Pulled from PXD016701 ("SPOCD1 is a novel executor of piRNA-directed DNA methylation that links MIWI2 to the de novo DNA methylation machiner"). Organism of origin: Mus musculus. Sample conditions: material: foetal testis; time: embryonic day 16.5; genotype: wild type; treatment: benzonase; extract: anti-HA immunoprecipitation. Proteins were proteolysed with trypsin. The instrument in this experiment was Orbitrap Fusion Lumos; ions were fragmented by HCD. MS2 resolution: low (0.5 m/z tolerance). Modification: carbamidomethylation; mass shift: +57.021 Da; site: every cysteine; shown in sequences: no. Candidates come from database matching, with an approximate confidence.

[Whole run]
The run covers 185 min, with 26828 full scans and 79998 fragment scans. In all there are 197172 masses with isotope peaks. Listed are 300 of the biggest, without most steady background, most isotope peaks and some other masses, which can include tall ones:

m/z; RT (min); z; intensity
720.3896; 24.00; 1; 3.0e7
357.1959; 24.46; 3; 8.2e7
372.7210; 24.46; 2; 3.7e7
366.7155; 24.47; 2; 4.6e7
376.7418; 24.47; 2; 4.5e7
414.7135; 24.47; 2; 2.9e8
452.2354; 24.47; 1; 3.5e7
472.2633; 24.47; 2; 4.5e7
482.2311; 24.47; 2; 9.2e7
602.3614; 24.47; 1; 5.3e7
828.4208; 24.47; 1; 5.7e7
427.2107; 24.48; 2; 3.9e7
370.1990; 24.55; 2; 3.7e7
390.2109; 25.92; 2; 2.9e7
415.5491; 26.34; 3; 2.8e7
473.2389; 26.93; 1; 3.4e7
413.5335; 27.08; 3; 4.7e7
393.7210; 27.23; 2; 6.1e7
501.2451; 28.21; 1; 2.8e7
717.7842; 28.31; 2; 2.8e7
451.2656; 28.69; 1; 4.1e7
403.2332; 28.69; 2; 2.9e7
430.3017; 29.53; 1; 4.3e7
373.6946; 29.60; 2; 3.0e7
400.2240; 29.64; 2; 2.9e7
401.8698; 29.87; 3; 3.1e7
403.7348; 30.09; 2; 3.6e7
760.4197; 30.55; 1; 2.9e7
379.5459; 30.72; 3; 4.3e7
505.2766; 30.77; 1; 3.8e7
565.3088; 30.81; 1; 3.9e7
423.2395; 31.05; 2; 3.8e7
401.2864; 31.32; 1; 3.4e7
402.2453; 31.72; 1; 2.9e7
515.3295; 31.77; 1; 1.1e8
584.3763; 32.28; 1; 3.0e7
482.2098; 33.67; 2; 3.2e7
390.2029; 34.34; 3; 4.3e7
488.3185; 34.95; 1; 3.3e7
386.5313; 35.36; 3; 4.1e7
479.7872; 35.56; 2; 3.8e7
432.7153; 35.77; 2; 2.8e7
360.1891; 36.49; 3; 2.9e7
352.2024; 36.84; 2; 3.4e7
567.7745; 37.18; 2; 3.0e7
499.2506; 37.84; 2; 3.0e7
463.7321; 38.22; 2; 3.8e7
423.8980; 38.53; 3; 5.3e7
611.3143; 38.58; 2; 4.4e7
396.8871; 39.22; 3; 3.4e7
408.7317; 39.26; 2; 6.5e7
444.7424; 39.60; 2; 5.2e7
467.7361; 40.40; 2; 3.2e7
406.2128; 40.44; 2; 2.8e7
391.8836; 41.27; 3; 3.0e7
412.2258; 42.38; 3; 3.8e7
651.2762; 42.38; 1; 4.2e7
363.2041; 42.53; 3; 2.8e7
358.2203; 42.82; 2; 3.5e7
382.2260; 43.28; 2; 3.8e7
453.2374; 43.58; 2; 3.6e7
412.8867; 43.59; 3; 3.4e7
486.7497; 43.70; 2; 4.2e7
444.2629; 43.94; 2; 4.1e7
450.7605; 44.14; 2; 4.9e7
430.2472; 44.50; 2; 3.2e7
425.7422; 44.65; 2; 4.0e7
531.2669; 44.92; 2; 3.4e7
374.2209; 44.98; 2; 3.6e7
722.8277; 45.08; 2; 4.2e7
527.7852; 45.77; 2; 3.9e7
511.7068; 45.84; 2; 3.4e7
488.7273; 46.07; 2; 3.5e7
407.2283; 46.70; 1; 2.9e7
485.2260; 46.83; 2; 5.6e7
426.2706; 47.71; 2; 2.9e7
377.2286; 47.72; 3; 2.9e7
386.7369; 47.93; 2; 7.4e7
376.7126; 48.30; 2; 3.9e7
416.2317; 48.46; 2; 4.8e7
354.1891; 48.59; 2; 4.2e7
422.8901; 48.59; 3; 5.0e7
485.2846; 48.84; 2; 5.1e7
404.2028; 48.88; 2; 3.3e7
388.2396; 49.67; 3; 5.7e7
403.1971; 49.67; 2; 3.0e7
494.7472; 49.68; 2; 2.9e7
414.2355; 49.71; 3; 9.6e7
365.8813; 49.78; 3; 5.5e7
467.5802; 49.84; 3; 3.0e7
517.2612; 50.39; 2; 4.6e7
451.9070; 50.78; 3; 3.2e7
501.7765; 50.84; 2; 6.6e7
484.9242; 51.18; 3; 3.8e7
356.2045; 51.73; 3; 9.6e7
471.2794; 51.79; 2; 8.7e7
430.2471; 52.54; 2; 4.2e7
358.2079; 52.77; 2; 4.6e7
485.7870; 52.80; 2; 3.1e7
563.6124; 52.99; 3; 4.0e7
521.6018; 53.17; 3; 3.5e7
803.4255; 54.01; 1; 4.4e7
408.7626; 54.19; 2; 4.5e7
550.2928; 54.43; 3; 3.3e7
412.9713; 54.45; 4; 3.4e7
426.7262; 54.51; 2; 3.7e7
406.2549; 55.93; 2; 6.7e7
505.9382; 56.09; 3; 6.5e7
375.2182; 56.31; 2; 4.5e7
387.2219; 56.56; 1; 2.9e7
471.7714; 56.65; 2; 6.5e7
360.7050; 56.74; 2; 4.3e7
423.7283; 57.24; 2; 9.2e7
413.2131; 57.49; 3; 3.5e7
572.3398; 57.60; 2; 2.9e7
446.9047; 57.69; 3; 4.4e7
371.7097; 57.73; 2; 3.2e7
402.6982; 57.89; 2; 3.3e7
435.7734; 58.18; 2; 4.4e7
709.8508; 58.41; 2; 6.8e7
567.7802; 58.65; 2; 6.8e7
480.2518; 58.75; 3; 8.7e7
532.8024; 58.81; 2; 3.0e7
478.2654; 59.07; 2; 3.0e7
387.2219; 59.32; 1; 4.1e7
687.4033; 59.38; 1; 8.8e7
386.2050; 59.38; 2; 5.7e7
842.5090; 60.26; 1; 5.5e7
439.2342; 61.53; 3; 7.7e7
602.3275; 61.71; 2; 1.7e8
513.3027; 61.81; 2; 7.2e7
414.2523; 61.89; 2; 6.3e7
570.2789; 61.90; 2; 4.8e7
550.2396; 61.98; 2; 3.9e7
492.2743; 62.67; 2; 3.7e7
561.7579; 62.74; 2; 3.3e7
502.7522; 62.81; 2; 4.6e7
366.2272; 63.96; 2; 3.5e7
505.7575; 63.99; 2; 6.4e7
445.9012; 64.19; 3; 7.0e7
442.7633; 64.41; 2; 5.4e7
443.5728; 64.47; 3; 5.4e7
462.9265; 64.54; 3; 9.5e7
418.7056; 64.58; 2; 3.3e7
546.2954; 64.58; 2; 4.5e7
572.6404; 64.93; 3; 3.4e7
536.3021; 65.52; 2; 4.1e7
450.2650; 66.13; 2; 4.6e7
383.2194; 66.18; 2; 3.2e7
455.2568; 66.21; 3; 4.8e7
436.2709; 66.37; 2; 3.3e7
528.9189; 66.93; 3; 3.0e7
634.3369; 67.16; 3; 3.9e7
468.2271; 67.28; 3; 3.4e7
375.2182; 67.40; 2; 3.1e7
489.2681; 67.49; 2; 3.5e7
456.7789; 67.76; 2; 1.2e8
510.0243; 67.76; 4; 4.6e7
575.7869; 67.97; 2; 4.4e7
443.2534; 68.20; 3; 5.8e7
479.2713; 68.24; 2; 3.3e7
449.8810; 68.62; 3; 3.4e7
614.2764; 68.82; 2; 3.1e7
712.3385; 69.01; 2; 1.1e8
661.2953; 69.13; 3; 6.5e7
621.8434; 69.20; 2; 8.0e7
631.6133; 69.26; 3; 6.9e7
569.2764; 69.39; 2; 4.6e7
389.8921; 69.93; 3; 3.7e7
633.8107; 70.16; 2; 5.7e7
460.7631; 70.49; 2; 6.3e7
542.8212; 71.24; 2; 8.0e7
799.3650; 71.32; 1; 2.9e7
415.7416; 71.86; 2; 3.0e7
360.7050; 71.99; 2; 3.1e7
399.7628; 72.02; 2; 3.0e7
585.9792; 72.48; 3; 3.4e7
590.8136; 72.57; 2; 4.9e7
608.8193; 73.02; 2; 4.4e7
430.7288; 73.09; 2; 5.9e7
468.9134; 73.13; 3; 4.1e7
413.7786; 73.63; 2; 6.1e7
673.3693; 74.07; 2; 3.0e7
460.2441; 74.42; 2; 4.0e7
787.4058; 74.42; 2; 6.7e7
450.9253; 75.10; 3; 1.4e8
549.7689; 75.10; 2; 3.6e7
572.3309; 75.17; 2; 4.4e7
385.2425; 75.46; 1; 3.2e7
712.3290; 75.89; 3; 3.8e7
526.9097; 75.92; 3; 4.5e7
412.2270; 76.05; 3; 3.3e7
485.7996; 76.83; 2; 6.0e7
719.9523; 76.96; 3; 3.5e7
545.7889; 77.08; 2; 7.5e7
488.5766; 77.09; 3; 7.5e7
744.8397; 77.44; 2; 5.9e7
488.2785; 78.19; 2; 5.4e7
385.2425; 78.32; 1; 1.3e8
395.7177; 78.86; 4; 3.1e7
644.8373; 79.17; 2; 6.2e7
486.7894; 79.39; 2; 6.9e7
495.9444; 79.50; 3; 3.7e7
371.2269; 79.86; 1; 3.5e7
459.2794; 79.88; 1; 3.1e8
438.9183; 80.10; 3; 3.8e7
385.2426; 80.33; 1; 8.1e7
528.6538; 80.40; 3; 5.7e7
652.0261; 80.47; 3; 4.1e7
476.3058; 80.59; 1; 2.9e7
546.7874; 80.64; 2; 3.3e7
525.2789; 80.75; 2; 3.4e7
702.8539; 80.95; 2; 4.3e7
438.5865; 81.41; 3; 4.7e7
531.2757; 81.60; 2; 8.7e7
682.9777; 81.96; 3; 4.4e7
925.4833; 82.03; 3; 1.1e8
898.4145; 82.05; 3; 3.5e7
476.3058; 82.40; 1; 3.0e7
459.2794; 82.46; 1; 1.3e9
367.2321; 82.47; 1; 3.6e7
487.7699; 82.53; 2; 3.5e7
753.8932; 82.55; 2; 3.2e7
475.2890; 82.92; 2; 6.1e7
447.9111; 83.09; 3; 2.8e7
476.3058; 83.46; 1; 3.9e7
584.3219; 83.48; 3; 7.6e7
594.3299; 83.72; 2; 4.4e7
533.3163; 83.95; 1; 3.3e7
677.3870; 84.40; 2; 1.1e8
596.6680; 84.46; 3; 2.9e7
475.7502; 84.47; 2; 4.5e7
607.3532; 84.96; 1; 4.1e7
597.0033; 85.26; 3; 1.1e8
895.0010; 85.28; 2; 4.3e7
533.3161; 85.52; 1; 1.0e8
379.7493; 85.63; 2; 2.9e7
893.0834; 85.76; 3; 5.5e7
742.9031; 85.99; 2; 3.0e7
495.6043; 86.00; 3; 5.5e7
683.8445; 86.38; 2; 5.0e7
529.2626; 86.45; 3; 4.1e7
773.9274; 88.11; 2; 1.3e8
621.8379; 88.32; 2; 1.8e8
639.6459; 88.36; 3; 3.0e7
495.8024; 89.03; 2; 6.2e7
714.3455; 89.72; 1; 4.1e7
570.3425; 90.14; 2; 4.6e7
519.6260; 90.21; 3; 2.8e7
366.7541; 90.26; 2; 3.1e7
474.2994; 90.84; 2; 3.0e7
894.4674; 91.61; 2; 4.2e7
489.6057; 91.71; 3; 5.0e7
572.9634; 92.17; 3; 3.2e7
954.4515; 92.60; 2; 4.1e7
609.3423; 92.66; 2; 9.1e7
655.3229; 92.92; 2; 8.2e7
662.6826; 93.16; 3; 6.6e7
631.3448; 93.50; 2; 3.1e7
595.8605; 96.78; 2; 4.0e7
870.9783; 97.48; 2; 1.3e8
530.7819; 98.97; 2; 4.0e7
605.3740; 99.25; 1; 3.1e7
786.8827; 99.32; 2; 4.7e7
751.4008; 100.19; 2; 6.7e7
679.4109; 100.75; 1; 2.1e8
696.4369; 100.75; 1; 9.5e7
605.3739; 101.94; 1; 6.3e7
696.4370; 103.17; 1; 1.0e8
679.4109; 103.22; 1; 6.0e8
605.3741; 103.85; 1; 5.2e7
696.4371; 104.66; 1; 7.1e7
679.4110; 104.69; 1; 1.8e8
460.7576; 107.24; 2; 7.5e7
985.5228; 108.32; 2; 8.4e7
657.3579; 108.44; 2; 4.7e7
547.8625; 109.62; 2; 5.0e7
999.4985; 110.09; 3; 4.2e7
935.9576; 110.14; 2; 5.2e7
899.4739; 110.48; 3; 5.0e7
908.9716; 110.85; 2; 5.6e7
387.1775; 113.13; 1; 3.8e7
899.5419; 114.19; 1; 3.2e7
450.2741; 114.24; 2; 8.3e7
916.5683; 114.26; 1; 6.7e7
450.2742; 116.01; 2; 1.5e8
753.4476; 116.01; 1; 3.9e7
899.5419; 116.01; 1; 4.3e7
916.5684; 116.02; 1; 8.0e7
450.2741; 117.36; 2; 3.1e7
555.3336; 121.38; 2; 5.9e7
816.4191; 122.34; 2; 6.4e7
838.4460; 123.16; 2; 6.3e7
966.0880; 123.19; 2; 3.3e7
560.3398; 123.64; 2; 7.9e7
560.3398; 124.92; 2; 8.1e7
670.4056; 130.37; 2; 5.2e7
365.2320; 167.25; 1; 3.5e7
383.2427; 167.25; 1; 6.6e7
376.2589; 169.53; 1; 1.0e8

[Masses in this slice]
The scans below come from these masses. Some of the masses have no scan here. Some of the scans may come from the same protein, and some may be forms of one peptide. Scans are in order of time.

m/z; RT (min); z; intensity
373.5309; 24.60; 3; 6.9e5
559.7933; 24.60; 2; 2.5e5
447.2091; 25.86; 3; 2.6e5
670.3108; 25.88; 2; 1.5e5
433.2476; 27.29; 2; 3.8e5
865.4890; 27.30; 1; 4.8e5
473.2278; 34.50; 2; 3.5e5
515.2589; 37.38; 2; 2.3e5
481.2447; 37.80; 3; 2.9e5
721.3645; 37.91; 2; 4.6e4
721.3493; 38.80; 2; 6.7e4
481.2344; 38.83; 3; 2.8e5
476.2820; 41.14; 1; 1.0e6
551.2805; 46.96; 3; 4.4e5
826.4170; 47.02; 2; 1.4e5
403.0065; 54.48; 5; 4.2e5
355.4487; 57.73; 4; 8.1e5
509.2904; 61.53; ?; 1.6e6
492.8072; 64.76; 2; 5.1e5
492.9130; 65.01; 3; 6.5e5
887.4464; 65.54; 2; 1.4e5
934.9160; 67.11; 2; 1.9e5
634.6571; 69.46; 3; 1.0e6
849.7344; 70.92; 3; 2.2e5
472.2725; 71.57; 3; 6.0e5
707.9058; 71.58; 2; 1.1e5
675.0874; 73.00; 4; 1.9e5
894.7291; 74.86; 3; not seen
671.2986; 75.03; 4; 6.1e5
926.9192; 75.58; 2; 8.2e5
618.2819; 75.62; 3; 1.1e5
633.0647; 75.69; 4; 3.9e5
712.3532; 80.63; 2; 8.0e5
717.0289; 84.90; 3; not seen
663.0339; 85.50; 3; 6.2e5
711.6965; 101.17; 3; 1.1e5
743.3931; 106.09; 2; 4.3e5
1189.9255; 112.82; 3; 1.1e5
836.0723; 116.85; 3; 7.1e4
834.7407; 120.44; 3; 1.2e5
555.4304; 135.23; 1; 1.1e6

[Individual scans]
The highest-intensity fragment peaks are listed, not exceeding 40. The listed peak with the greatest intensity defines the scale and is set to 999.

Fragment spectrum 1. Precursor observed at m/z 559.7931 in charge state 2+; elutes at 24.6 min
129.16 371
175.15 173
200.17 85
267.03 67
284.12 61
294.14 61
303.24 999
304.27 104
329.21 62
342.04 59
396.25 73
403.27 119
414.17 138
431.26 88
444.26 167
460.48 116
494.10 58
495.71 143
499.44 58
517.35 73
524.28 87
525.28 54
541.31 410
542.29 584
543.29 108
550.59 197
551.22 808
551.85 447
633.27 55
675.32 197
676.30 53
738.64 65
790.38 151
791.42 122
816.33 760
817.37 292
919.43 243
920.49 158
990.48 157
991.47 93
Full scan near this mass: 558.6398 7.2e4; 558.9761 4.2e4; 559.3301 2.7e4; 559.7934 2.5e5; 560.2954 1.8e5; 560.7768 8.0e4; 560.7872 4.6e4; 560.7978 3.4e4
Proposed sequence: KAEDSAVDKR (99%)
Source protein: Midasin (Mdn1, A2ANY6)
Ions assigned: 175.15 y1+ | 200.17 b2+ | 303.24 y2+ | 329.21 b3+ | 444.26 b4+ | 460.48 y8++ | 495.71 y9++ | 499.44 y4-H2O+ | 517.35 y4+ | 551.22 parent-H2O++ | 675.32 y6+ | 676.30 y6+ 13C | 790.38 y7+ | 816.33 b8+ | 817.37 b8+ 13C | 919.43 y8+ | 920.49 y8+ 13C | 990.48 y9+ | 991.47 y9+ 13C

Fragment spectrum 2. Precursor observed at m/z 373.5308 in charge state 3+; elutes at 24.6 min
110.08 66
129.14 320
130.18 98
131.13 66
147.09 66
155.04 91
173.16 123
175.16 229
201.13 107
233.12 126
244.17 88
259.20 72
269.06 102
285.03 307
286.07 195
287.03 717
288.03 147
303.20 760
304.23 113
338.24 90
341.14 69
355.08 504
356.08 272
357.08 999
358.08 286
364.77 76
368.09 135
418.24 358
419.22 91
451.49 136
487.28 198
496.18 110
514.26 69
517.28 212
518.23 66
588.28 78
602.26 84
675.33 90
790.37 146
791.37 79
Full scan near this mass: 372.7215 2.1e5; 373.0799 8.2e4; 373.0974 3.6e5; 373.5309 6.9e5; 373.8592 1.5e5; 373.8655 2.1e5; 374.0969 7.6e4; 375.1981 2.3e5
The same neutral mass as scan 1, at another charge and at about the same time. Shared peaks include scan 1's y1+, y2+, y4+, y6+, y7+ and y9++.
Proposed sequence: KAEDSAVDKR (99%)
Source protein: Midasin (Mdn1, A2ANY6)
Ions assigned: 175.16 y1+ | 259.20 y4++ | 303.20 y2+ | 338.24 y6++ | 418.24 y3+ | 419.22 y3+ 13C | 496.18 y9++ | 514.26 b5-NH3+ | 517.28 y4+ | 518.23 y4+ 13C | 588.28 y5+ | 602.26 b6+ | 675.33 y6+ | 790.37 y7+ | 791.37 y7+ 13C

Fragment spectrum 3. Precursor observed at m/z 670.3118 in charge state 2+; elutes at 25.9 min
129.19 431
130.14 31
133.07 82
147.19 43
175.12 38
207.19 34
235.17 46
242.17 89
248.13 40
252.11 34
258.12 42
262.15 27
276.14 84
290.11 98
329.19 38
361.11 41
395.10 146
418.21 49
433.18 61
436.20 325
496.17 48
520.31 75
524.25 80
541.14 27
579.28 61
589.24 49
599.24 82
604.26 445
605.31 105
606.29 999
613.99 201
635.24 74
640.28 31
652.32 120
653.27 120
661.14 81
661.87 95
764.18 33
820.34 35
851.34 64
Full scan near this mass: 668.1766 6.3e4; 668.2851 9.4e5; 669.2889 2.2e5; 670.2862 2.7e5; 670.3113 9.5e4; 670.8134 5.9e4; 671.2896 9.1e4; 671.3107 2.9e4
Proposed sequence: LKSCSEDGNTTK (99%)
Source protein: Midasin (Mdn1, A2ANY6)
Ions assigned: 129.19 y1-H2O+ | 147.19 y1+ | 242.17 b2+ | 248.13 y2+ | 329.19 b3+ | 520.31 y5+ | 613.99 y11++ | 635.24 y6+ | 661.14 parent-H2O++ | 764.18 y7+ | 820.34 b7+ | 851.34 y8+

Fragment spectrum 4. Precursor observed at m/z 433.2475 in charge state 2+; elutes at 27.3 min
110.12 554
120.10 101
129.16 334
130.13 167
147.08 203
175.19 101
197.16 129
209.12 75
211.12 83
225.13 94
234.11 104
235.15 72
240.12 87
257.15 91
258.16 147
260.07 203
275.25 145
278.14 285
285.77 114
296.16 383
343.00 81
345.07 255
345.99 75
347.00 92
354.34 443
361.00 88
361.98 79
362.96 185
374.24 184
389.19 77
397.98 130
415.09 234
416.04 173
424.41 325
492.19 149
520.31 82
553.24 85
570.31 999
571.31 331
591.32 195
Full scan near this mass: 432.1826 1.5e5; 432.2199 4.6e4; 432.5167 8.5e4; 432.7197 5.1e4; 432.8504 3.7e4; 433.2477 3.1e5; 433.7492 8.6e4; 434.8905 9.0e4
Proposed sequence: ASHPVVQK (99%)
Source protein: Midasin (Mdn1, A2ANY6)
Ions assigned: 110.12 H immonium | 129.16 y1-H2O+ | 147.08 y1+ | 257.15 y2-H2O+ | 258.16 y2-NH3+ | 275.25 y2+ | 278.14 b3-H2O+ | 285.77 y5++ | 296.16 b3+ | 354.34 y6++ | 374.24 y3+ | 424.41 parent-H2O++ | 492.19 b5+ | 570.31 y5+ | 571.31 y5+ 13C | 591.32 b6+

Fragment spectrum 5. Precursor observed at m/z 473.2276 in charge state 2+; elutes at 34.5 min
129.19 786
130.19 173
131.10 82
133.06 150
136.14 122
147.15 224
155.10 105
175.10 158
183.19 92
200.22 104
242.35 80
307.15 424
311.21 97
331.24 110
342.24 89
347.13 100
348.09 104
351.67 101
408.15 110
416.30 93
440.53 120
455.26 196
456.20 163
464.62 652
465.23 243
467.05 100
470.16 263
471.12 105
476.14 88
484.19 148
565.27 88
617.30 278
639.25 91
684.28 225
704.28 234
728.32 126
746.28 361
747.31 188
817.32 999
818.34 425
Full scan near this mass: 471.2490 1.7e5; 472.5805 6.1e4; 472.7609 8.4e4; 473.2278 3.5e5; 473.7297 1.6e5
Proposed sequence: KAEFYCK (99%)
Source protein: Midasin (Mdn1, A2ANY6)
Ions assigned: 129.19 y1-H2O+ | 136.14 Y immonium | 147.15 y1+ | 183.19 b2-NH3+ | 200.22 b2+ | 307.15 y2+ | 311.21 b3-H2O+ | 464.62 parent-H2O++ | 470.16 y3+ | 471.12 y3+ 13C | 476.14 b4+ | 617.30 y4+ | 639.25 b5+ | 728.32 y5-H2O+ | 746.28 y5+ | 747.31 y5+ 13C | 817.32 y6+ | 818.34 y6+ 13C

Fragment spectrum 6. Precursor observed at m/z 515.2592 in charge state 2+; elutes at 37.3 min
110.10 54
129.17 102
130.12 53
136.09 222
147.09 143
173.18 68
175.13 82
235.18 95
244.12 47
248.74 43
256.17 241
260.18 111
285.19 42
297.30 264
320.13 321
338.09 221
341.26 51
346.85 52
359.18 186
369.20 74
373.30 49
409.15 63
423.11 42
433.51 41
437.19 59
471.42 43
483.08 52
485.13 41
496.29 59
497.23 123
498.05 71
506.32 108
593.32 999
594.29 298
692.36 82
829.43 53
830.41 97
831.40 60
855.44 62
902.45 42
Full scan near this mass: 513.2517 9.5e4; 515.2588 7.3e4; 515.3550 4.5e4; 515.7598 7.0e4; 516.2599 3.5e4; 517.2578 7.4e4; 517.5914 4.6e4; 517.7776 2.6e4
Proposed sequence: SSYVPHPSR (99%)
Source protein: Midasin (Mdn1, A2ANY6)
Ions assigned: 110.10 H immonium | 136.09 Y immonium | 147.09 a2+ | 175.13 y1+ or b2+ | 244.12 y2-H2O+ | 248.74 y4++ | 297.30 y5++ | 320.13 b3-H2O+ | 338.09 b3+ | 341.26 y3-H2O+ | 346.85 y6++ | 359.18 y3+ | 409.15 a4+ | 437.19 b4+ | 496.29 y4+ | 506.32 parent-H2O++ | 593.32 y5+ | 594.29 y5+ 13C | 692.36 y6+

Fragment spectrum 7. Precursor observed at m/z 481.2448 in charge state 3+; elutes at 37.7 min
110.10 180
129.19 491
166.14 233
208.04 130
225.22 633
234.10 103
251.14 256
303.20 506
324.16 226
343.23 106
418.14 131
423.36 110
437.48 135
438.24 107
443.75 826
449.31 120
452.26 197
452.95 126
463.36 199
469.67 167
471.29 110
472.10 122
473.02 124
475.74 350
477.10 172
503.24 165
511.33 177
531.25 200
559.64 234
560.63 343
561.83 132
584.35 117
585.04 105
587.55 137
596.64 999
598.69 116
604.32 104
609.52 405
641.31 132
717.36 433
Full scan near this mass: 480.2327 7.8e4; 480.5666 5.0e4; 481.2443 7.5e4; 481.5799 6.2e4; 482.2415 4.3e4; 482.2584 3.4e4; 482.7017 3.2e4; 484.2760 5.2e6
Proposed sequence: SHVLCKGELDQR (99%)
Source protein: Midasin (Mdn1, A2ANY6)
Ions assigned: 110.10 H immonium | 225.22 b2+ | 303.20 y2+ | 324.16 b3+ | 418.14 y3+ | 423.36 y7++ | 503.24 y8++ | 531.25 y4+ | 609.52 y10++ | 717.36 y6+

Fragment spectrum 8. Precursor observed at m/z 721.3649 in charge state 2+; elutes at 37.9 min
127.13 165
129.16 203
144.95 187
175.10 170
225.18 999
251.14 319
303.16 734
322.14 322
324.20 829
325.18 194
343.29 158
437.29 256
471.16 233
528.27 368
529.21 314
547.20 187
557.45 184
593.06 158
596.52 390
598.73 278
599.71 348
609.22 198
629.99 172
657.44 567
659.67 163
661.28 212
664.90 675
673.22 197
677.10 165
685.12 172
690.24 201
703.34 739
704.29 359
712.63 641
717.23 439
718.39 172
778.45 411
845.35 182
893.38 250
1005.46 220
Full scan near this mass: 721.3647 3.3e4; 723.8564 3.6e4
The same neutral mass as scan 7, at another charge and at about the same time. Shared peaks include scan 7's b2+, b3+, y2+ and y6+.
Proposed sequence: SHVLCKGELDQR (99%)
Source protein: Midasin (Mdn1, A2ANY6)
Ions assigned: 175.10 y1+ | 225.18 b2+ | 303.16 y2+ | 324.20 b3+ | 437.29 b4+ | 712.63 parent-H2O++ | 717.23 y6+ | 718.39 y6+ 13C | 845.35 y7+ | 893.38 b8-H2O+ | 1005.46 y8+

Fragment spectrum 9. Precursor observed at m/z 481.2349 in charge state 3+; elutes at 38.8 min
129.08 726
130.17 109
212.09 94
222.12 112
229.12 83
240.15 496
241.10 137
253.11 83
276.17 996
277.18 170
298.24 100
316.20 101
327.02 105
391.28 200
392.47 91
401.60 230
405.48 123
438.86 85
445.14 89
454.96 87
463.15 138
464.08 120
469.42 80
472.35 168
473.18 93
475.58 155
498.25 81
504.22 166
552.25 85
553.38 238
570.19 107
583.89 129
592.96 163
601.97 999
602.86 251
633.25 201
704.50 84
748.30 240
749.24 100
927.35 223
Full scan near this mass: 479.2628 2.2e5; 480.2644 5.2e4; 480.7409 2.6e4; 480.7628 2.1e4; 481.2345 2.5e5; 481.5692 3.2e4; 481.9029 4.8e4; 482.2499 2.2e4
Proposed sequence: [-17.0265]-QKPNDKDELDTR (99%)
Source protein: Midasin (Mdn1, A2ANY6)
Ions assigned: 212.09 a2+ | 222.12 b2-H2O+ | 240.15 b2+ | 276.17 y2+ | 391.28 y3+ | 405.48 b7++ | 438.86 y7++ | 504.22 y4+ | 553.38 y9++ | 583.89 b10++ | 592.96 y10-H2O++ | 601.97 y10++ | 633.25 y5+ | 748.30 y6+ | 749.24 y6+ 13C

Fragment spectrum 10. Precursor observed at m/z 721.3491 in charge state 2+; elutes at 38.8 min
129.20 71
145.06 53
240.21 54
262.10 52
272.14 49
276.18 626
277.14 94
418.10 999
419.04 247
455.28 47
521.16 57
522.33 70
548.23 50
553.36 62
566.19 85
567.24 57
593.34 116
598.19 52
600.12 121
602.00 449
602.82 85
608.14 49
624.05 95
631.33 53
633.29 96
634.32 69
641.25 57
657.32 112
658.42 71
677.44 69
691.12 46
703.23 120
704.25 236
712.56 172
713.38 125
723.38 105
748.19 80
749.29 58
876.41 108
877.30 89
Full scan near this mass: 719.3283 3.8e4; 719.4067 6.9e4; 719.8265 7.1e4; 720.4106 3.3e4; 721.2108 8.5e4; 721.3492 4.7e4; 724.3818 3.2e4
The same neutral mass as scan 9, in a different charge state and at about the same time. Shared peaks include that scan's b2+, y2+, y5+, y6+, y9++ and y10++.
Proposed sequence: [-17.0265]-QKPNDKDELDTR (99%)
Source protein: Midasin (Mdn1, A2ANY6)
Ions assigned: 240.21 b2+ | 276.18 y2+ | 548.23 b5-H2O+ | 553.36 y9++ | 566.19 b5+ | 602.00 y10++ | 633.29 y5+ | 677.44 b6-NH3+ | 712.56 parent-H2O++ | 748.19 y6+ | 876.41 y7+

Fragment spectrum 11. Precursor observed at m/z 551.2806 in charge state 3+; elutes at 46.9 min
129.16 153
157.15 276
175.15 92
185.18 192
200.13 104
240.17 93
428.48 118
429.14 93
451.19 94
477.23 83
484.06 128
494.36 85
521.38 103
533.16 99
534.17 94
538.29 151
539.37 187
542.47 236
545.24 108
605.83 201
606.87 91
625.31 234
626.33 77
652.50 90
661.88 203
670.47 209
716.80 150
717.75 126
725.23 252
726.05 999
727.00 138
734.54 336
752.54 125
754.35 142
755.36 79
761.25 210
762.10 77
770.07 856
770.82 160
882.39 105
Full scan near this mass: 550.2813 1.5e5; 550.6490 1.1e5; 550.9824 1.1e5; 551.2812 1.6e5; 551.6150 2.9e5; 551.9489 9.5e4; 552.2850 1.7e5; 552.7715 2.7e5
Proposed sequence: IAQEKAEQESSLYR (99%)
Source protein: Midasin (Mdn1, A2ANY6)
Ions assigned: 175.15 y1+ | 185.18 b2+ | 451.19 y3+ | 538.29 y4+ | 545.24 parent-H2O+++ | 605.83 y10++ | 625.31 y5+ | 626.33 y5+ 13C | 670.47 y11++ | 734.54 y12++ | 754.35 y6+ | 755.36 y6+ 13C | 770.07 y13++ | 882.39 y7+

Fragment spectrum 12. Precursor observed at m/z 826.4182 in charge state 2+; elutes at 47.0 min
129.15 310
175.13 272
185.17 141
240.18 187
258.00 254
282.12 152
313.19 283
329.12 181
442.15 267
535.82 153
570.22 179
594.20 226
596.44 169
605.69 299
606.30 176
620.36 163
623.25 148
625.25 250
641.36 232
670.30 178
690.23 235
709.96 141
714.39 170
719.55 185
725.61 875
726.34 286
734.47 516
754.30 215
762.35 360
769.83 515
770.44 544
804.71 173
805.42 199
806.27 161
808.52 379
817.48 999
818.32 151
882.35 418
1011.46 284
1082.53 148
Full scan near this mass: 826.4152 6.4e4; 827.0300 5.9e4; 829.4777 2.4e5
The same neutral mass as scan 11, at another charge and at about the same time. Recurring here: scan 11's y1+, y5+, y6+, y7+, y10++, y11++, y12++ and y13++.
Proposed sequence: IAQEKAEQESSLYR (99%)
Source protein: Midasin (Mdn1, A2ANY6)
Ions assigned: 175.13 y1+ | 185.17 b2+ | 313.19 b3+ | 442.15 b4+ | 570.22 b5+ | 606.30 y10++ | 623.25 b6-H2O+ | 625.25 y5+ | 641.36 b6+ | 670.30 y11++ | 734.47 y12++ | 754.30 y6+ | 769.83 y13++ | 770.44 b7+ | 817.48 parent-H2O++ | 882.35 y7+ | 1011.46 y8+ | 1082.53 y9+

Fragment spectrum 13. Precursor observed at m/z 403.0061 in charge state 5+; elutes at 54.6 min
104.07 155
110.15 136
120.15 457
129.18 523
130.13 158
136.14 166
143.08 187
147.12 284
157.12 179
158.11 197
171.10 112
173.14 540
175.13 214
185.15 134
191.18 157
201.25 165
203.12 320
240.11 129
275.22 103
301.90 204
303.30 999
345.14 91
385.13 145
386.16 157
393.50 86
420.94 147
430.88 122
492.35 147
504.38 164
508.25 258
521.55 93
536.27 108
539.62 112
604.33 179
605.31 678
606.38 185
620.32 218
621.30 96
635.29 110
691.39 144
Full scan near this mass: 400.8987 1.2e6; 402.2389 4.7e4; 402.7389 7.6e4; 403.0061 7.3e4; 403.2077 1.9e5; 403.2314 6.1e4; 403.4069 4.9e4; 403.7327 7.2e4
Proposed sequence: MVAFNNHIDHEVTVEKK (90%)
Source protein: Midasin (Mdn1, A2ANY6)
Ions assigned: 104.07 M immonium | 110.15 H immonium | 120.15 F immonium | 129.18 y1-H2O+ | 147.12 y1+ | 203.12 a2+ | 275.22 y2+ | 386.16 y3-H2O+ | 604.33 y5+

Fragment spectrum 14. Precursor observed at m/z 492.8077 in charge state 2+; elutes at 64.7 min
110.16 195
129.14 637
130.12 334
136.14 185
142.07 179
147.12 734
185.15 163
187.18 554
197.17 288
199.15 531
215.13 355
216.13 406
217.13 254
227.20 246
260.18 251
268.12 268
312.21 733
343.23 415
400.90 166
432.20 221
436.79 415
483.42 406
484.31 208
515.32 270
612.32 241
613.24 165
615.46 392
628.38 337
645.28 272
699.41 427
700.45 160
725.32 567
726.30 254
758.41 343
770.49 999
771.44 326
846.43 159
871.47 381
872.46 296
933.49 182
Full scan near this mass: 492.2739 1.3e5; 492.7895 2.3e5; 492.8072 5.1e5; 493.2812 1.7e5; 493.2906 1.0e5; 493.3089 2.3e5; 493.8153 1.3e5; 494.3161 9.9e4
Proposed sequence: LTAALATPVK (99%)
Source protein: Midasin (Mdn1, A2ANY6)
Ions assigned: 129.14 y1-H2O+ | 147.12 y1+ | 187.18 a2+ | 197.17 b2-H2O+ | 215.13 b2+ | 268.12 b3-H2O+ | 343.23 y3+ | 515.32 y5+ | 628.38 y6+ | 699.41 y7+ | 700.45 y7+ 13C | 770.49 y8+ | 771.44 y8+ 13C | 871.47 y9+

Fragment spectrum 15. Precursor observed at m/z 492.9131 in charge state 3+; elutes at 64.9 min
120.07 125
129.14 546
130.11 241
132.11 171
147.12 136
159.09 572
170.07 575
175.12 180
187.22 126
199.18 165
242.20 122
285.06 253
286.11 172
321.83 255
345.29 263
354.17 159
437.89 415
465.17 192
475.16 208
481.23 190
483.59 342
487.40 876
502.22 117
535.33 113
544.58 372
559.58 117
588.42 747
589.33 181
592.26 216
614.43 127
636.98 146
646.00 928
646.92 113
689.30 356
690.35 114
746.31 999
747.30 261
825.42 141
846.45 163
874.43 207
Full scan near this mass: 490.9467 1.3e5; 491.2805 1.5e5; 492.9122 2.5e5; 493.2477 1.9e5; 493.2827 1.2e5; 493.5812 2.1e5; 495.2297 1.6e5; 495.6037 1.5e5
Proposed sequence: WDSTLKGPGSLCR (99%)
Source protein: Midasin (Mdn1, A2ANY6)
Ions assigned: 159.09 W immonium | 175.12 y1+ | 345.29 y6++ | 437.89 y8++ | 535.33 y4+ | 544.58 y10++ | 588.42 y11++ | 592.26 y5+ | 636.98 y12-H2O++ | 646.00 y12++ | 689.30 y6+ | 690.35 y6+ 13C | 746.31 y7+ | 747.30 y7+ 13C | 874.43 y8+

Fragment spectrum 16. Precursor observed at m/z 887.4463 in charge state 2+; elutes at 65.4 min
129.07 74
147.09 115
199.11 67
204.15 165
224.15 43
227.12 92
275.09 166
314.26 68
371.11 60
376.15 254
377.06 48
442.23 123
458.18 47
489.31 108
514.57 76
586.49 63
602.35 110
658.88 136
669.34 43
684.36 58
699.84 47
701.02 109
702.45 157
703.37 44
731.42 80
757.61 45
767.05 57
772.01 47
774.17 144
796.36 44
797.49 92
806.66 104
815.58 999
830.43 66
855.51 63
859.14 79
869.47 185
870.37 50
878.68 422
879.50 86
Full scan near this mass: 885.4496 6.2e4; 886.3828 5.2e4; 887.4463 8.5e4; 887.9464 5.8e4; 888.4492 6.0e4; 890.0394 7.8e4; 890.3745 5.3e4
Proposed sequence: GSPESKDNEVELLTAGK (99%)
Source protein: Midasin (Mdn1, A2ANY6)
Ions assigned: 129.07 y1-H2O+ | 147.09 y1+ | 204.15 y2+ | 224.15 b3-H2O+ | 275.09 y3+ | 371.11 b4+ | 376.15 y4+ | 377.06 y4+ 13C | 458.18 b5+ | 489.31 y5+ | 602.35 y6+ | 658.88 y12++ | 684.36 b7-NH3+ | 699.84 b13++ | 702.45 y13++ | 731.42 y7+ | 767.05 y14++ | 815.58 y15++ | 830.43 y8+ | 859.14 y16++ | 878.68 parent-H2O++

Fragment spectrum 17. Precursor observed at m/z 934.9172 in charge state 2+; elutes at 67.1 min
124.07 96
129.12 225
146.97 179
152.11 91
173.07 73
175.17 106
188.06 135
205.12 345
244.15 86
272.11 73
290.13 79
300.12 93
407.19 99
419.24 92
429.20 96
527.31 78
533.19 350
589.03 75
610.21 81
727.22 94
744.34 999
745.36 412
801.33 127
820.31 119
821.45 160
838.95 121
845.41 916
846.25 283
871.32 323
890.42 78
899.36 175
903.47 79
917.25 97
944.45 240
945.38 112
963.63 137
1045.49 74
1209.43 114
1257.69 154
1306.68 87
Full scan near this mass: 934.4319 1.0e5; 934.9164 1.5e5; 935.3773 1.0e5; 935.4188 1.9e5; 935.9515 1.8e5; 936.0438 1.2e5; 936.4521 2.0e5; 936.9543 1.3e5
Proposed sequence: GM[+15.9949]VDGSTCTVTPNPNFR (99%)
Source protein: Midasin (Mdn1, A2ANY6)
Ions assigned: 175.17 y1+ | 188.06 b2-NH3+ | 205.12 b2+ | 419.24 b4+ or y3-NH3+ | 533.19 y4+ | 744.34 y6+ | 745.36 y6+ 13C | 845.41 y7+ | 846.25 y7+ 13C | 944.45 y8+ | 945.38 y8+ 13C | 1045.49 y9+ | 1306.68 y11+

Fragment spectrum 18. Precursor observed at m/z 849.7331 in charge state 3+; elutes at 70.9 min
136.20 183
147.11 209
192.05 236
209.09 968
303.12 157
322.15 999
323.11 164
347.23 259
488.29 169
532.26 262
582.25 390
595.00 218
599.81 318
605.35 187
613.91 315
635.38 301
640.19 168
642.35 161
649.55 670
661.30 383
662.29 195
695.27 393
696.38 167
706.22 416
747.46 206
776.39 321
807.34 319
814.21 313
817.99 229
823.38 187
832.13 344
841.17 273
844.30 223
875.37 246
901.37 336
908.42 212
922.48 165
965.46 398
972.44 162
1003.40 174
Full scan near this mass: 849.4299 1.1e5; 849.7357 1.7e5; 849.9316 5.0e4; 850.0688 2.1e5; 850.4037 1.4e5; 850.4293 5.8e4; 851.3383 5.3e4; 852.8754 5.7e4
Proposed sequence: GPVLDGHNTGDYALTAGTTAM[+15.9949]NAQR (90%)
Source protein: Midasin (Mdn1, A2ANY6)
Ions assigned: 136.20 Y immonium | 303.12 y2+ | 488.29 y4+ | 532.26 b11++ | 613.91 b12++ | 635.38 y5+ | 640.19 b13-H2O++ | 649.55 b13++ | 661.30 y13++ | 706.22 y6+ or b14++ | 747.46 b15-H2O++ | 807.34 y7+ | 908.42 y8+ | 965.46 y9+

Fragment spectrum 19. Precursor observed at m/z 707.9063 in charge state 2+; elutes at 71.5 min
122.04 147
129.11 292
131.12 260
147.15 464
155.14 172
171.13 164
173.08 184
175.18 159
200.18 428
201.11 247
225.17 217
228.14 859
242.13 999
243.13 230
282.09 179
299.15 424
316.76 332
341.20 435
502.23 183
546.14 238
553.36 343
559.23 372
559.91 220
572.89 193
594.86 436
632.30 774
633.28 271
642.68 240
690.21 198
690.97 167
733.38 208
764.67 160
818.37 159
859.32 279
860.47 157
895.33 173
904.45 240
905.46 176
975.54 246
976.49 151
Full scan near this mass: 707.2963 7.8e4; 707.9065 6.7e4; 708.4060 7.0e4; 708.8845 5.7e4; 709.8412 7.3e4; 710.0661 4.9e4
Proposed sequence: LQVVASEWNLKK (99%)
Source protein: Midasin (Mdn1, A2ANY6)
Ions assigned: 129.11 y1-H2O+ | 147.15 y1+ | 225.17 b2-NH3+ | 242.13 b2+ | 341.20 b3+ | 502.23 y4+ | 904.45 y7+ | 905.46 y7+ 13C | 975.54 y8+ | 976.49 y8+ 13C

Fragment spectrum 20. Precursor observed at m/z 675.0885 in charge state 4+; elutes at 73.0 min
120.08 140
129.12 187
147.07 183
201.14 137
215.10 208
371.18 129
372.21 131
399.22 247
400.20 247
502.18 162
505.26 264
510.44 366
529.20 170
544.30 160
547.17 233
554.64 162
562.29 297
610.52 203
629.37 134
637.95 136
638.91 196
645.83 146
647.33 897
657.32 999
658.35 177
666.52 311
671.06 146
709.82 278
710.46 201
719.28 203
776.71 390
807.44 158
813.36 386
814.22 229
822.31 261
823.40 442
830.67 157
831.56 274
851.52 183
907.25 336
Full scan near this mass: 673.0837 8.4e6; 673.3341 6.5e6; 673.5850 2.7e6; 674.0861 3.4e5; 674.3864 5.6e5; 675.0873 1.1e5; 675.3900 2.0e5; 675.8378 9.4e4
Proposed sequence: ELQTVSEHIHSCLGSPADSFAGVKK (90%)
Source protein: Midasin (Mdn1, A2ANY6)
Ions assigned: 120.08 F immonium | 129.12 y1-H2O+ | 147.07 y1+ | 215.10 a2+ | 371.18 b3+ | 502.18 y5+ | 510.44 y10++ | 637.95 y18+++ | 638.91 y13++ | 709.82 y20+++ or y14-H2O++ | 719.28 y14++ or y7-NH3+ | 776.71 y22+++ | 851.52 y8+

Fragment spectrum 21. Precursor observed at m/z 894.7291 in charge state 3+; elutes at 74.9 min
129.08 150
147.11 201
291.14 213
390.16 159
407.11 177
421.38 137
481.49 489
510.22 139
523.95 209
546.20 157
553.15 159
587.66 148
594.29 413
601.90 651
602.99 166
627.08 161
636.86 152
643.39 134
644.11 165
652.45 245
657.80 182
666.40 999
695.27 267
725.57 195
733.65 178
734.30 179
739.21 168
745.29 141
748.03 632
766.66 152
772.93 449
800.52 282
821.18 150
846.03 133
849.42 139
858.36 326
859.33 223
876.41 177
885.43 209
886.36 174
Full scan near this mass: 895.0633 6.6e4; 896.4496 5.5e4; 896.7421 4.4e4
Proposed sequence: INNHEHTDIQEYIGCYTSDTSGK (99%)
Source protein: Midasin (Mdn1, A2ANY6)
Ions assigned: 129.08 y1-H2O+ | 147.11 y1+ | 291.14 y3+ | 481.49 b8++ | 594.29 y6+ | 601.90 b10++ | 666.40 b11++ | 695.27 y7+ | 745.29 b6+ | 748.03 b12++ | 858.36 y8+ | 859.33 y8+ 13C

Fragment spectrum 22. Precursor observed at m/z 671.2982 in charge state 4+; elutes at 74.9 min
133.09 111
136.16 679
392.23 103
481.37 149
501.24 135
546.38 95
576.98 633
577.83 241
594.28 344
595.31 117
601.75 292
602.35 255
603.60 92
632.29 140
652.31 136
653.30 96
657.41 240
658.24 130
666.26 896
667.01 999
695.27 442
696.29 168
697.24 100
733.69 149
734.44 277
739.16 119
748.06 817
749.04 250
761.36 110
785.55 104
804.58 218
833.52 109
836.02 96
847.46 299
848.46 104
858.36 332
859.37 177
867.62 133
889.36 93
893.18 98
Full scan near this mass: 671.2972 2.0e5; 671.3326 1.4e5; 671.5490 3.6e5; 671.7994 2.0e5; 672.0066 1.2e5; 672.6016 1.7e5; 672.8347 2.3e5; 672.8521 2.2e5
The same neutral mass as scan 21, at another charge and at about the same time. The peaks in common include scan 21's b8++, b10++, b11++, b12++, y6+, y7+ and y8+.
Proposed sequence: INNHEHTDIQEYIGCYTSDTSGK (90%)
Source protein: Midasin (Mdn1, A2ANY6)
Ions assigned: 136.16 Y immonium | 392.23 y4+ | 481.37 b8++ | 594.28 y6+ | 595.31 y6+ 13C | 601.75 b10++ | 657.41 b11-H2O++ or b16-H2O+++ | 666.26 b11++ | 667.01 parent-H2O++++ | 695.27 y7+ | 696.29 y7+ 13C | 748.06 b12++ | 804.58 b13++ | 858.36 y8+ | 859.37 y8+ 13C

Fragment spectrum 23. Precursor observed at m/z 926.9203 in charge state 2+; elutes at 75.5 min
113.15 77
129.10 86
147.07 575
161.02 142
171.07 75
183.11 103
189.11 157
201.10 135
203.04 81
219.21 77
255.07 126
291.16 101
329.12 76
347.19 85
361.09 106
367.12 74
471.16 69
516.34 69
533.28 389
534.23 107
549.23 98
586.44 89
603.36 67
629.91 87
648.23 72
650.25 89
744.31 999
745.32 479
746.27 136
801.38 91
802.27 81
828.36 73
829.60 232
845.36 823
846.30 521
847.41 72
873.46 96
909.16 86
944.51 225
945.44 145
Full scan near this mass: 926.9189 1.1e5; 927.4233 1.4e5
Against scan 17, this peptide measures about 15.99 Da lighter. Recurring here: scan 17's y4+, y6+, y7+ and y8+. Moved by the same mass: that scan's b2+ to 189.11.
Proposed sequence: GMVDGSTCTVTPNPNFR (90%)
Source protein: Midasin (Mdn1, A2ANY6)
Ions assigned: 161.02 a2+ | 171.07 b2-H2O+ | 189.11 b2+ | 516.34 y4-NH3+ | 533.28 y4+ | 534.23 y4+ 13C | 603.36 y10++ | 648.23 b7+ | 744.31 y6+ | 745.32 y6+ 13C | 828.36 y7-NH3+ | 845.36 y7+ | 846.30 y7+ 13C | 944.51 y8+ | 945.44 y8+ 13C

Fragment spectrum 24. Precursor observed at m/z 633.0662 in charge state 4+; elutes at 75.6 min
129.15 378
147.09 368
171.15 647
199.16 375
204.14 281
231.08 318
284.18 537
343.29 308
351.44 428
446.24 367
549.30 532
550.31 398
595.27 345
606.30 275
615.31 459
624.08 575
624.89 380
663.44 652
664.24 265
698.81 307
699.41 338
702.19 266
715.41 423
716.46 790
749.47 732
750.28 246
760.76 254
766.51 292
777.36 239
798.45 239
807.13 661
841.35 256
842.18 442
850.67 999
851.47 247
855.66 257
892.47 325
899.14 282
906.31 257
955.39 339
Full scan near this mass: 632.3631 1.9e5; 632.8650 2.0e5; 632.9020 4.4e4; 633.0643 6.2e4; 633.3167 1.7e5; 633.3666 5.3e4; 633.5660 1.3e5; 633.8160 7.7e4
Proposed sequence: VVNM[+15.9949]NQQSDTADLLGGFKPVDHK (99%)
Source protein: Midasin (Mdn1, A2ANY6)
Ions assigned: 129.15 y1-H2O+ | 147.09 y1+ | 171.15 a2+ | 199.16 b2+ | 284.18 y2+ | 595.27 y5+ | 606.30 y11++ | 663.44 y12++ | 698.81 y13++ | 702.19 b6+ | 749.47 y14++ | 807.13 y15++ | 841.35 y16-H2O++ | 850.67 y16++

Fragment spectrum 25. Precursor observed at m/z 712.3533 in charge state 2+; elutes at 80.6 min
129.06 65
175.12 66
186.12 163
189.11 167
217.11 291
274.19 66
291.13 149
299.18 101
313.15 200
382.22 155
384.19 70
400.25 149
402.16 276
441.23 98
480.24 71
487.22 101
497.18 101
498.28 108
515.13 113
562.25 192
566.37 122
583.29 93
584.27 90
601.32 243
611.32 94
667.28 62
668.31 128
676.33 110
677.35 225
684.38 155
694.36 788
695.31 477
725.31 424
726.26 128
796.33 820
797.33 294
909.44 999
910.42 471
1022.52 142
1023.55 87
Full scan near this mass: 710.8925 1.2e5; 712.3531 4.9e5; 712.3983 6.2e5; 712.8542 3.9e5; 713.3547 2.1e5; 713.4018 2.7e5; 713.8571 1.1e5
Proposed sequence: SEGQILAYCLNR (99%)
Source protein: Midasin (Mdn1, A2ANY6)
Ions assigned: 175.12 y1+ | 189.11 a2+ | 217.11 b2+ | 274.19 b3+ | 402.16 b4+ or y3+ | 487.22 a5+ | 497.18 b5-H2O+ | 498.28 b5-NH3+ | 515.13 b5+ | 562.25 y4+ | 611.32 b6-NH3+ | 725.31 y5+ | 726.26 y5+ 13C | 796.33 y6+ | 797.33 y6+ 13C | 909.44 y7+ | 910.42 y7+ 13C | 1022.52 y8+ | 1023.55 y8+ 13C

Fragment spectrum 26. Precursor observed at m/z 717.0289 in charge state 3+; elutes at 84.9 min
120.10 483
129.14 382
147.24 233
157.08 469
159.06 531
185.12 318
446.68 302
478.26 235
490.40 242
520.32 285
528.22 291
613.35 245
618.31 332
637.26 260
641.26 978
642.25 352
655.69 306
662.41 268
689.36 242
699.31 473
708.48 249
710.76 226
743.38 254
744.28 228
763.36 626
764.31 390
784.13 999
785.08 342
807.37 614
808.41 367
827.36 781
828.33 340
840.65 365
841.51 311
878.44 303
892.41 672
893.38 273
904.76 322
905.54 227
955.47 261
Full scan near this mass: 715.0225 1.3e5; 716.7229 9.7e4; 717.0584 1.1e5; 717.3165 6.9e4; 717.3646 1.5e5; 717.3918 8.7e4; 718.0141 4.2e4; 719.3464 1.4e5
Proposed sequence: RQDQLWQQSTAGLTEM[+15.9949]LK (99%)
Source protein: Midasin (Mdn1, A2ANY6)
Ions assigned: 129.14 a1+ or y1-H2O+ | 147.24 y1+ | 159.06 W immonium | 478.26 b7++ | 490.40 y9++ | 528.22 b4+ | 613.35 a5+ | 637.26 y5+ | 641.26 b5+ | 642.25 b5+ 13C | 807.37 y7+ | 808.41 y7+ 13C | 827.36 b6+ | 828.33 b6+ 13C | 878.44 y8+ | 955.47 b7+

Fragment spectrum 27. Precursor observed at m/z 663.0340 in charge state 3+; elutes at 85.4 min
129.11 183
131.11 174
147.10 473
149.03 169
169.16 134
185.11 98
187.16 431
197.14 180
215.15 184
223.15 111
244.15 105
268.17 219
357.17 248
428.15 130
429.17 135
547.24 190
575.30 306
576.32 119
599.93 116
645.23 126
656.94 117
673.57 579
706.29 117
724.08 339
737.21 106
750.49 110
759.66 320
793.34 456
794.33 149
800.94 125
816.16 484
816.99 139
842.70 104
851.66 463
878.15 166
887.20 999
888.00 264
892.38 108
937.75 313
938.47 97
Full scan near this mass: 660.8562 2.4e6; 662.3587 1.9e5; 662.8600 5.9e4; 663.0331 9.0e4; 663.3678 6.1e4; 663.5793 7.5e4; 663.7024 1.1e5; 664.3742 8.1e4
Proposed sequence: LTAALATPVKEVSMGTIER (99%)
Source protein: Midasin (Mdn1, A2ANY6)
Ions assigned: 187.16 a2+ | 197.14 b2-H2O+ | 215.15 b2+ | 268.17 b3-H2O+ | 357.17 b4+ | 575.30 y5+ | 576.32 y5+ 13C | 673.57 y12++ | 706.29 y6+ | 724.08 y13++ | 750.49 y14-H2O++ | 759.66 y14++ | 793.34 y7+ | 794.33 y7+ 13C | 816.16 y15++ | 842.70 b17++ or y16-H2O++ | 851.66 y16++ | 878.15 y17-H2O++ | 887.20 y17++ | 892.38 y8+ | 937.75 y18++

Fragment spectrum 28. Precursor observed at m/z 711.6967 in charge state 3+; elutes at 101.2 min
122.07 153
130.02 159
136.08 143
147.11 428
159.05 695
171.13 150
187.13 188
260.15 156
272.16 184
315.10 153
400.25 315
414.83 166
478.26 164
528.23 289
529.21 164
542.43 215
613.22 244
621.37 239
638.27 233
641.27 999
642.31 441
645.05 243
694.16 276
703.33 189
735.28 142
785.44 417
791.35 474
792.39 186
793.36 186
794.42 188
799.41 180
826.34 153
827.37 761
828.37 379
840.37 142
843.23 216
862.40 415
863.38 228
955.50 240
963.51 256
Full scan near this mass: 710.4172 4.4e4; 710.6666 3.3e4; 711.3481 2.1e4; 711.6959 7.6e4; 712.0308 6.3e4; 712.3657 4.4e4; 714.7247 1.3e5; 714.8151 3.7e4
Compared with scan 26, the neutral mass is about 16.00 Da lighter. The peaks in common include scan 26's b4+, b5+, b6+, b7+, b7++ and y1+. Shifted by that mass: that scan's y5+ to 621.37, y7+ to 791.35, y8+ to 862.40.
Proposed sequence: RQDQLWQQSTAGLTEMLK (99%)
Source protein: Midasin (Mdn1, A2ANY6)
Ions assigned: 147.11 y1+ | 159.05 W immonium | 260.15 y2+ | 400.25 b3+ | 478.26 b7++ | 528.23 b4+ | 542.43 b8++ | 621.37 y5+ | 641.27 b5+ | 642.31 b5+ 13C | 645.05 y12-H2O++ | 791.35 y7+ | 792.39 y7+ 13C | 794.42 y14-H2O++ | 827.37 b6+ | 828.37 b6+ 13C | 862.40 y8+ | 863.38 y8+ 13C | 955.50 b7+ | 963.51 y9+

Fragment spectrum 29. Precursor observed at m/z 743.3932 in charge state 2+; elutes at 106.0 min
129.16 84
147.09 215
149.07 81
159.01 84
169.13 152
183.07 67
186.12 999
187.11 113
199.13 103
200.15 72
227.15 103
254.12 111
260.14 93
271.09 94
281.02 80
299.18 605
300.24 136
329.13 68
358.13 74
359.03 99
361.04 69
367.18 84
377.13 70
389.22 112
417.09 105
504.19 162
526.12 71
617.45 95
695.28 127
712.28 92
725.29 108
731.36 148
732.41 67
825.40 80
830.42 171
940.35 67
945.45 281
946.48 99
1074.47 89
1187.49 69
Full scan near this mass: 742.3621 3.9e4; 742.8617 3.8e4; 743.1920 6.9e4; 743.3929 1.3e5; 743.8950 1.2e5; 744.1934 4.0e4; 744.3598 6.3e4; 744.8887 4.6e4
Proposed sequence: ANILEDVNLDELK (99%)
Source protein: Midasin (Mdn1, A2ANY6)
Ions assigned: 129.16 y1-H2O+ | 147.09 y1+ | 169.13 b2-NH3+ | 186.12 b2+ | 260.14 y2+ | 271.09 a3+ | 281.02 b3-H2O+ | 299.18 b3+ | 389.22 y3+ | 504.19 y4+ | 617.45 y5+ | 731.36 y6+ | 732.41 y6+ 13C | 830.42 y7+ | 945.45 y8+ | 946.48 y8+ 13C | 1074.47 y9+ | 1187.49 y10+

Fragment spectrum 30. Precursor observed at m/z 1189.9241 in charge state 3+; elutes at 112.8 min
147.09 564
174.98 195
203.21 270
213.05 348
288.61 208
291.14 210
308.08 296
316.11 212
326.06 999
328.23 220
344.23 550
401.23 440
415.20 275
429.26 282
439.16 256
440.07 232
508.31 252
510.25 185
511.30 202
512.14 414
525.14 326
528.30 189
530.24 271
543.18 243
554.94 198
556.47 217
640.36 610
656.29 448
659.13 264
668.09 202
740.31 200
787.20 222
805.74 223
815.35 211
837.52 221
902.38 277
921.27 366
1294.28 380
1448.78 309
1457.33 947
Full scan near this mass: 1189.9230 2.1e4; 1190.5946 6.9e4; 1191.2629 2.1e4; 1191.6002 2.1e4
Proposed sequence: ETLLAQPVEWKPSGTEQCQDASPLSVEGELLR (90%)
Source protein: Midasin (Mdn1, A2ANY6)
Ions assigned: 174.98 y1+ | 213.05 b2-H2O+ | 316.11 a3+ | 326.06 b3-H2O+ | 344.23 b3+ | 401.23 y3+ | 429.26 a4+ | 439.16 b4-H2O+ | 508.31 y9++ | 510.25 b5-H2O+ | 528.30 b5+ | 530.24 y4+ | 656.29 b6+ | 740.31 b13++ | 815.35 y7+ | 837.52 y15++ | 902.38 y8+ | 1294.28 y23++

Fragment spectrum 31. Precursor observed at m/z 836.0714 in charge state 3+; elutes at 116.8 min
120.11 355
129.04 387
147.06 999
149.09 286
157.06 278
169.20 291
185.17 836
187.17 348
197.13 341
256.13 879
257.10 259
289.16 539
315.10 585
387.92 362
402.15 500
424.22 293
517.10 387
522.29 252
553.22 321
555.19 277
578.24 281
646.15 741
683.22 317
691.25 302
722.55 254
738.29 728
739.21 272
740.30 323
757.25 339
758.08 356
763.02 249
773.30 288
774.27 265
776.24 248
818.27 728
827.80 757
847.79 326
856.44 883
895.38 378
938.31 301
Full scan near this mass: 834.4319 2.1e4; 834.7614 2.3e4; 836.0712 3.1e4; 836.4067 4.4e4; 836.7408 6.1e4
Proposed sequence: ALAIGEQLPVFGECGW[+3.9949]QEDINR (35%); something else (65%)
Source protein: Midasin (Mdn1, A2ANY6), if the peptide is right
Ions assigned: 120.11 F immonium | 157.06 a2+ or y1-H2O+ | 185.17 b2+ | 256.13 b3+ | 289.16 y2+ | 402.15 y3+ | 517.10 y4+ | 555.19 b6+ | 646.15 y5+ | 683.22 b7+ | 758.08 y12++ | 763.02 b15-H2O++

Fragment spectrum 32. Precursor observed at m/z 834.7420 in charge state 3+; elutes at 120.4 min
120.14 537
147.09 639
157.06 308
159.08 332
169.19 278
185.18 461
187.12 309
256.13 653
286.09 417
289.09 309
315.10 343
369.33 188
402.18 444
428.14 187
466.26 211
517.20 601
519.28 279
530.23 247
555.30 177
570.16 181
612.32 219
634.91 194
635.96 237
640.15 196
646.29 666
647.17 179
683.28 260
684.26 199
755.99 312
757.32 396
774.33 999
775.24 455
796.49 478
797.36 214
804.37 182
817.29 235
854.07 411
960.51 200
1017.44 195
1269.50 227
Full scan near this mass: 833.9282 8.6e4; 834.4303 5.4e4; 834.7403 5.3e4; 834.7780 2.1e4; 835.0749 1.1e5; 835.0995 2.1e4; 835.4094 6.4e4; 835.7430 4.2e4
Proposed sequence: ALAIGEQLPVFGECGWQEDINR (99%)
Source protein: Midasin (Mdn1, A2ANY6)
Ions assigned: 120.14 F immonium | 157.06 a2+ or y1-H2O+ | 159.08 W immonium | 185.18 b2+ | 256.13 b3+ | 289.09 y2+ | 369.33 b4+ | 402.18 y3+ | 517.20 y4+ | 555.30 b6+ | 570.16 b11++ | 646.29 y5+ | 647.17 y5+ 13C | 683.28 b7+ | 755.99 y12++ | 757.32 y6-NH3+ | 774.33 y6+ | 775.24 y6+ 13C | 796.49 b8+ | 797.36 b8+ 13C | 854.07 y14++ | 960.51 y7+ | 1017.44 y8+

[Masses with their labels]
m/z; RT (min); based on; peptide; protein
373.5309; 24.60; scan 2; KAEDSAVDKR; Mdn1
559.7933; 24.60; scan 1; KAEDSAVDKR; Mdn1
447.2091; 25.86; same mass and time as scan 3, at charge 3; LKSCSEDGNTTK; Mdn1
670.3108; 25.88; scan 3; LKSCSEDGNTTK; Mdn1
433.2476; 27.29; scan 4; ASHPVVQK; Mdn1
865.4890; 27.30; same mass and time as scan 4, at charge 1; ASHPVVQK; Mdn1
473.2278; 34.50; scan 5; KAEFYCK; Mdn1
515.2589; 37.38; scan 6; SSYVPHPSR; Mdn1
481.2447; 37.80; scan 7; SHVLCKGELDQR; Mdn1
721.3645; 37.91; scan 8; SHVLCKGELDQR; Mdn1
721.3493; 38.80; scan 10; [-17.0265]-QKPNDKDELDTR; Mdn1
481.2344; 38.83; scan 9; [-17.0265]-QKPNDKDELDTR; Mdn1
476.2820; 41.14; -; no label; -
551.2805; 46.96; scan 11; IAQEKAEQESSLYR; Mdn1
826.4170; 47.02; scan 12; IAQEKAEQESSLYR; Mdn1
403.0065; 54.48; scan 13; MVAFNNHIDHEVTVEKK; Mdn1
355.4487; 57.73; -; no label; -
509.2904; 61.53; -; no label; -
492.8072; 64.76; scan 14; LTAALATPVK; Mdn1
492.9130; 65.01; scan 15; WDSTLKGPGSLCR; Mdn1
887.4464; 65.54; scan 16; GSPESKDNEVELLTAGK; Mdn1
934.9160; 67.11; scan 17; GM[+15.9949]VDGSTCTVTPNPNFR; Mdn1
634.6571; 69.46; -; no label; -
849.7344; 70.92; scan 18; GPVLDGHNTGDYALTAGTTAM[+15.9949]NAQR; Mdn1
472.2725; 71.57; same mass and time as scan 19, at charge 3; LQVVASEWNLKK; Mdn1
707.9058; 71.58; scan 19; LQVVASEWNLKK; Mdn1
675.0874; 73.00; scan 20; ELQTVSEHIHSCLGSPADSFAGVKK; Mdn1
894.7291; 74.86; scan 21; INNHEHTDIQEYIGCYTSDTSGK; Mdn1
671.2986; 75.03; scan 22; INNHEHTDIQEYIGCYTSDTSGK; Mdn1
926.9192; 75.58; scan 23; GMVDGSTCTVTPNPNFR; Mdn1
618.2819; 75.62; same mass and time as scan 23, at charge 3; GMVDGSTCTVTPNPNFR; Mdn1
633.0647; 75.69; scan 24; VVNM[+15.9949]NQQSDTADLLGGFKPVDHK; Mdn1
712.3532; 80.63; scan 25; SEGQILAYCLNR; Mdn1
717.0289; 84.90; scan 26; RQDQLWQQSTAGLTEM[+15.9949]LK; Mdn1
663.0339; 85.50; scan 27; LTAALATPVKEVSMGTIER; Mdn1
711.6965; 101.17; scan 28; RQDQLWQQSTAGLTEMLK; Mdn1
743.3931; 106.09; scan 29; ANILEDVNLDELK; Mdn1
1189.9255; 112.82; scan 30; ETLLAQPVEWKPSGTEQCQDASPLSVEGELLR; Mdn1
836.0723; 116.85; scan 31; ALAIGEQLPVFGECGW[+3.9949]QEDINR (only a guess); Mdn1, if the peptide is right
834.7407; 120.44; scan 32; ALAIGEQLPVFGECGWQEDINR; Mdn1
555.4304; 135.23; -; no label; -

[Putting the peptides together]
- Scans 1, 2, 3, 4, 5, 6, 7, 8, 9, 10, 11, 12, 13, 14, 15, 16, 17, 18, 19, 20, 21, 22, 23, 24, 25, 26, 27, 28, 29, 30 and 32: 24 peptides of Midasin (Mdn1, A2ANY6). These scans cover residues 604-610, 697-719, 997-1004, 1104-1126, 1430-1441, 1492-1508, 1709-1733, 1915-1931, 2023-2031, 2266-2282, 2451-2462, 2768-2792, 2821-2854, 2866-2878, 3043-3055, 3499-3510, 3532-3545, 4015-4046, 4197-4215, 4365-4382, 4519-4528 and 4581-4592 of its 5589 residues. Scan 31 may belong here too.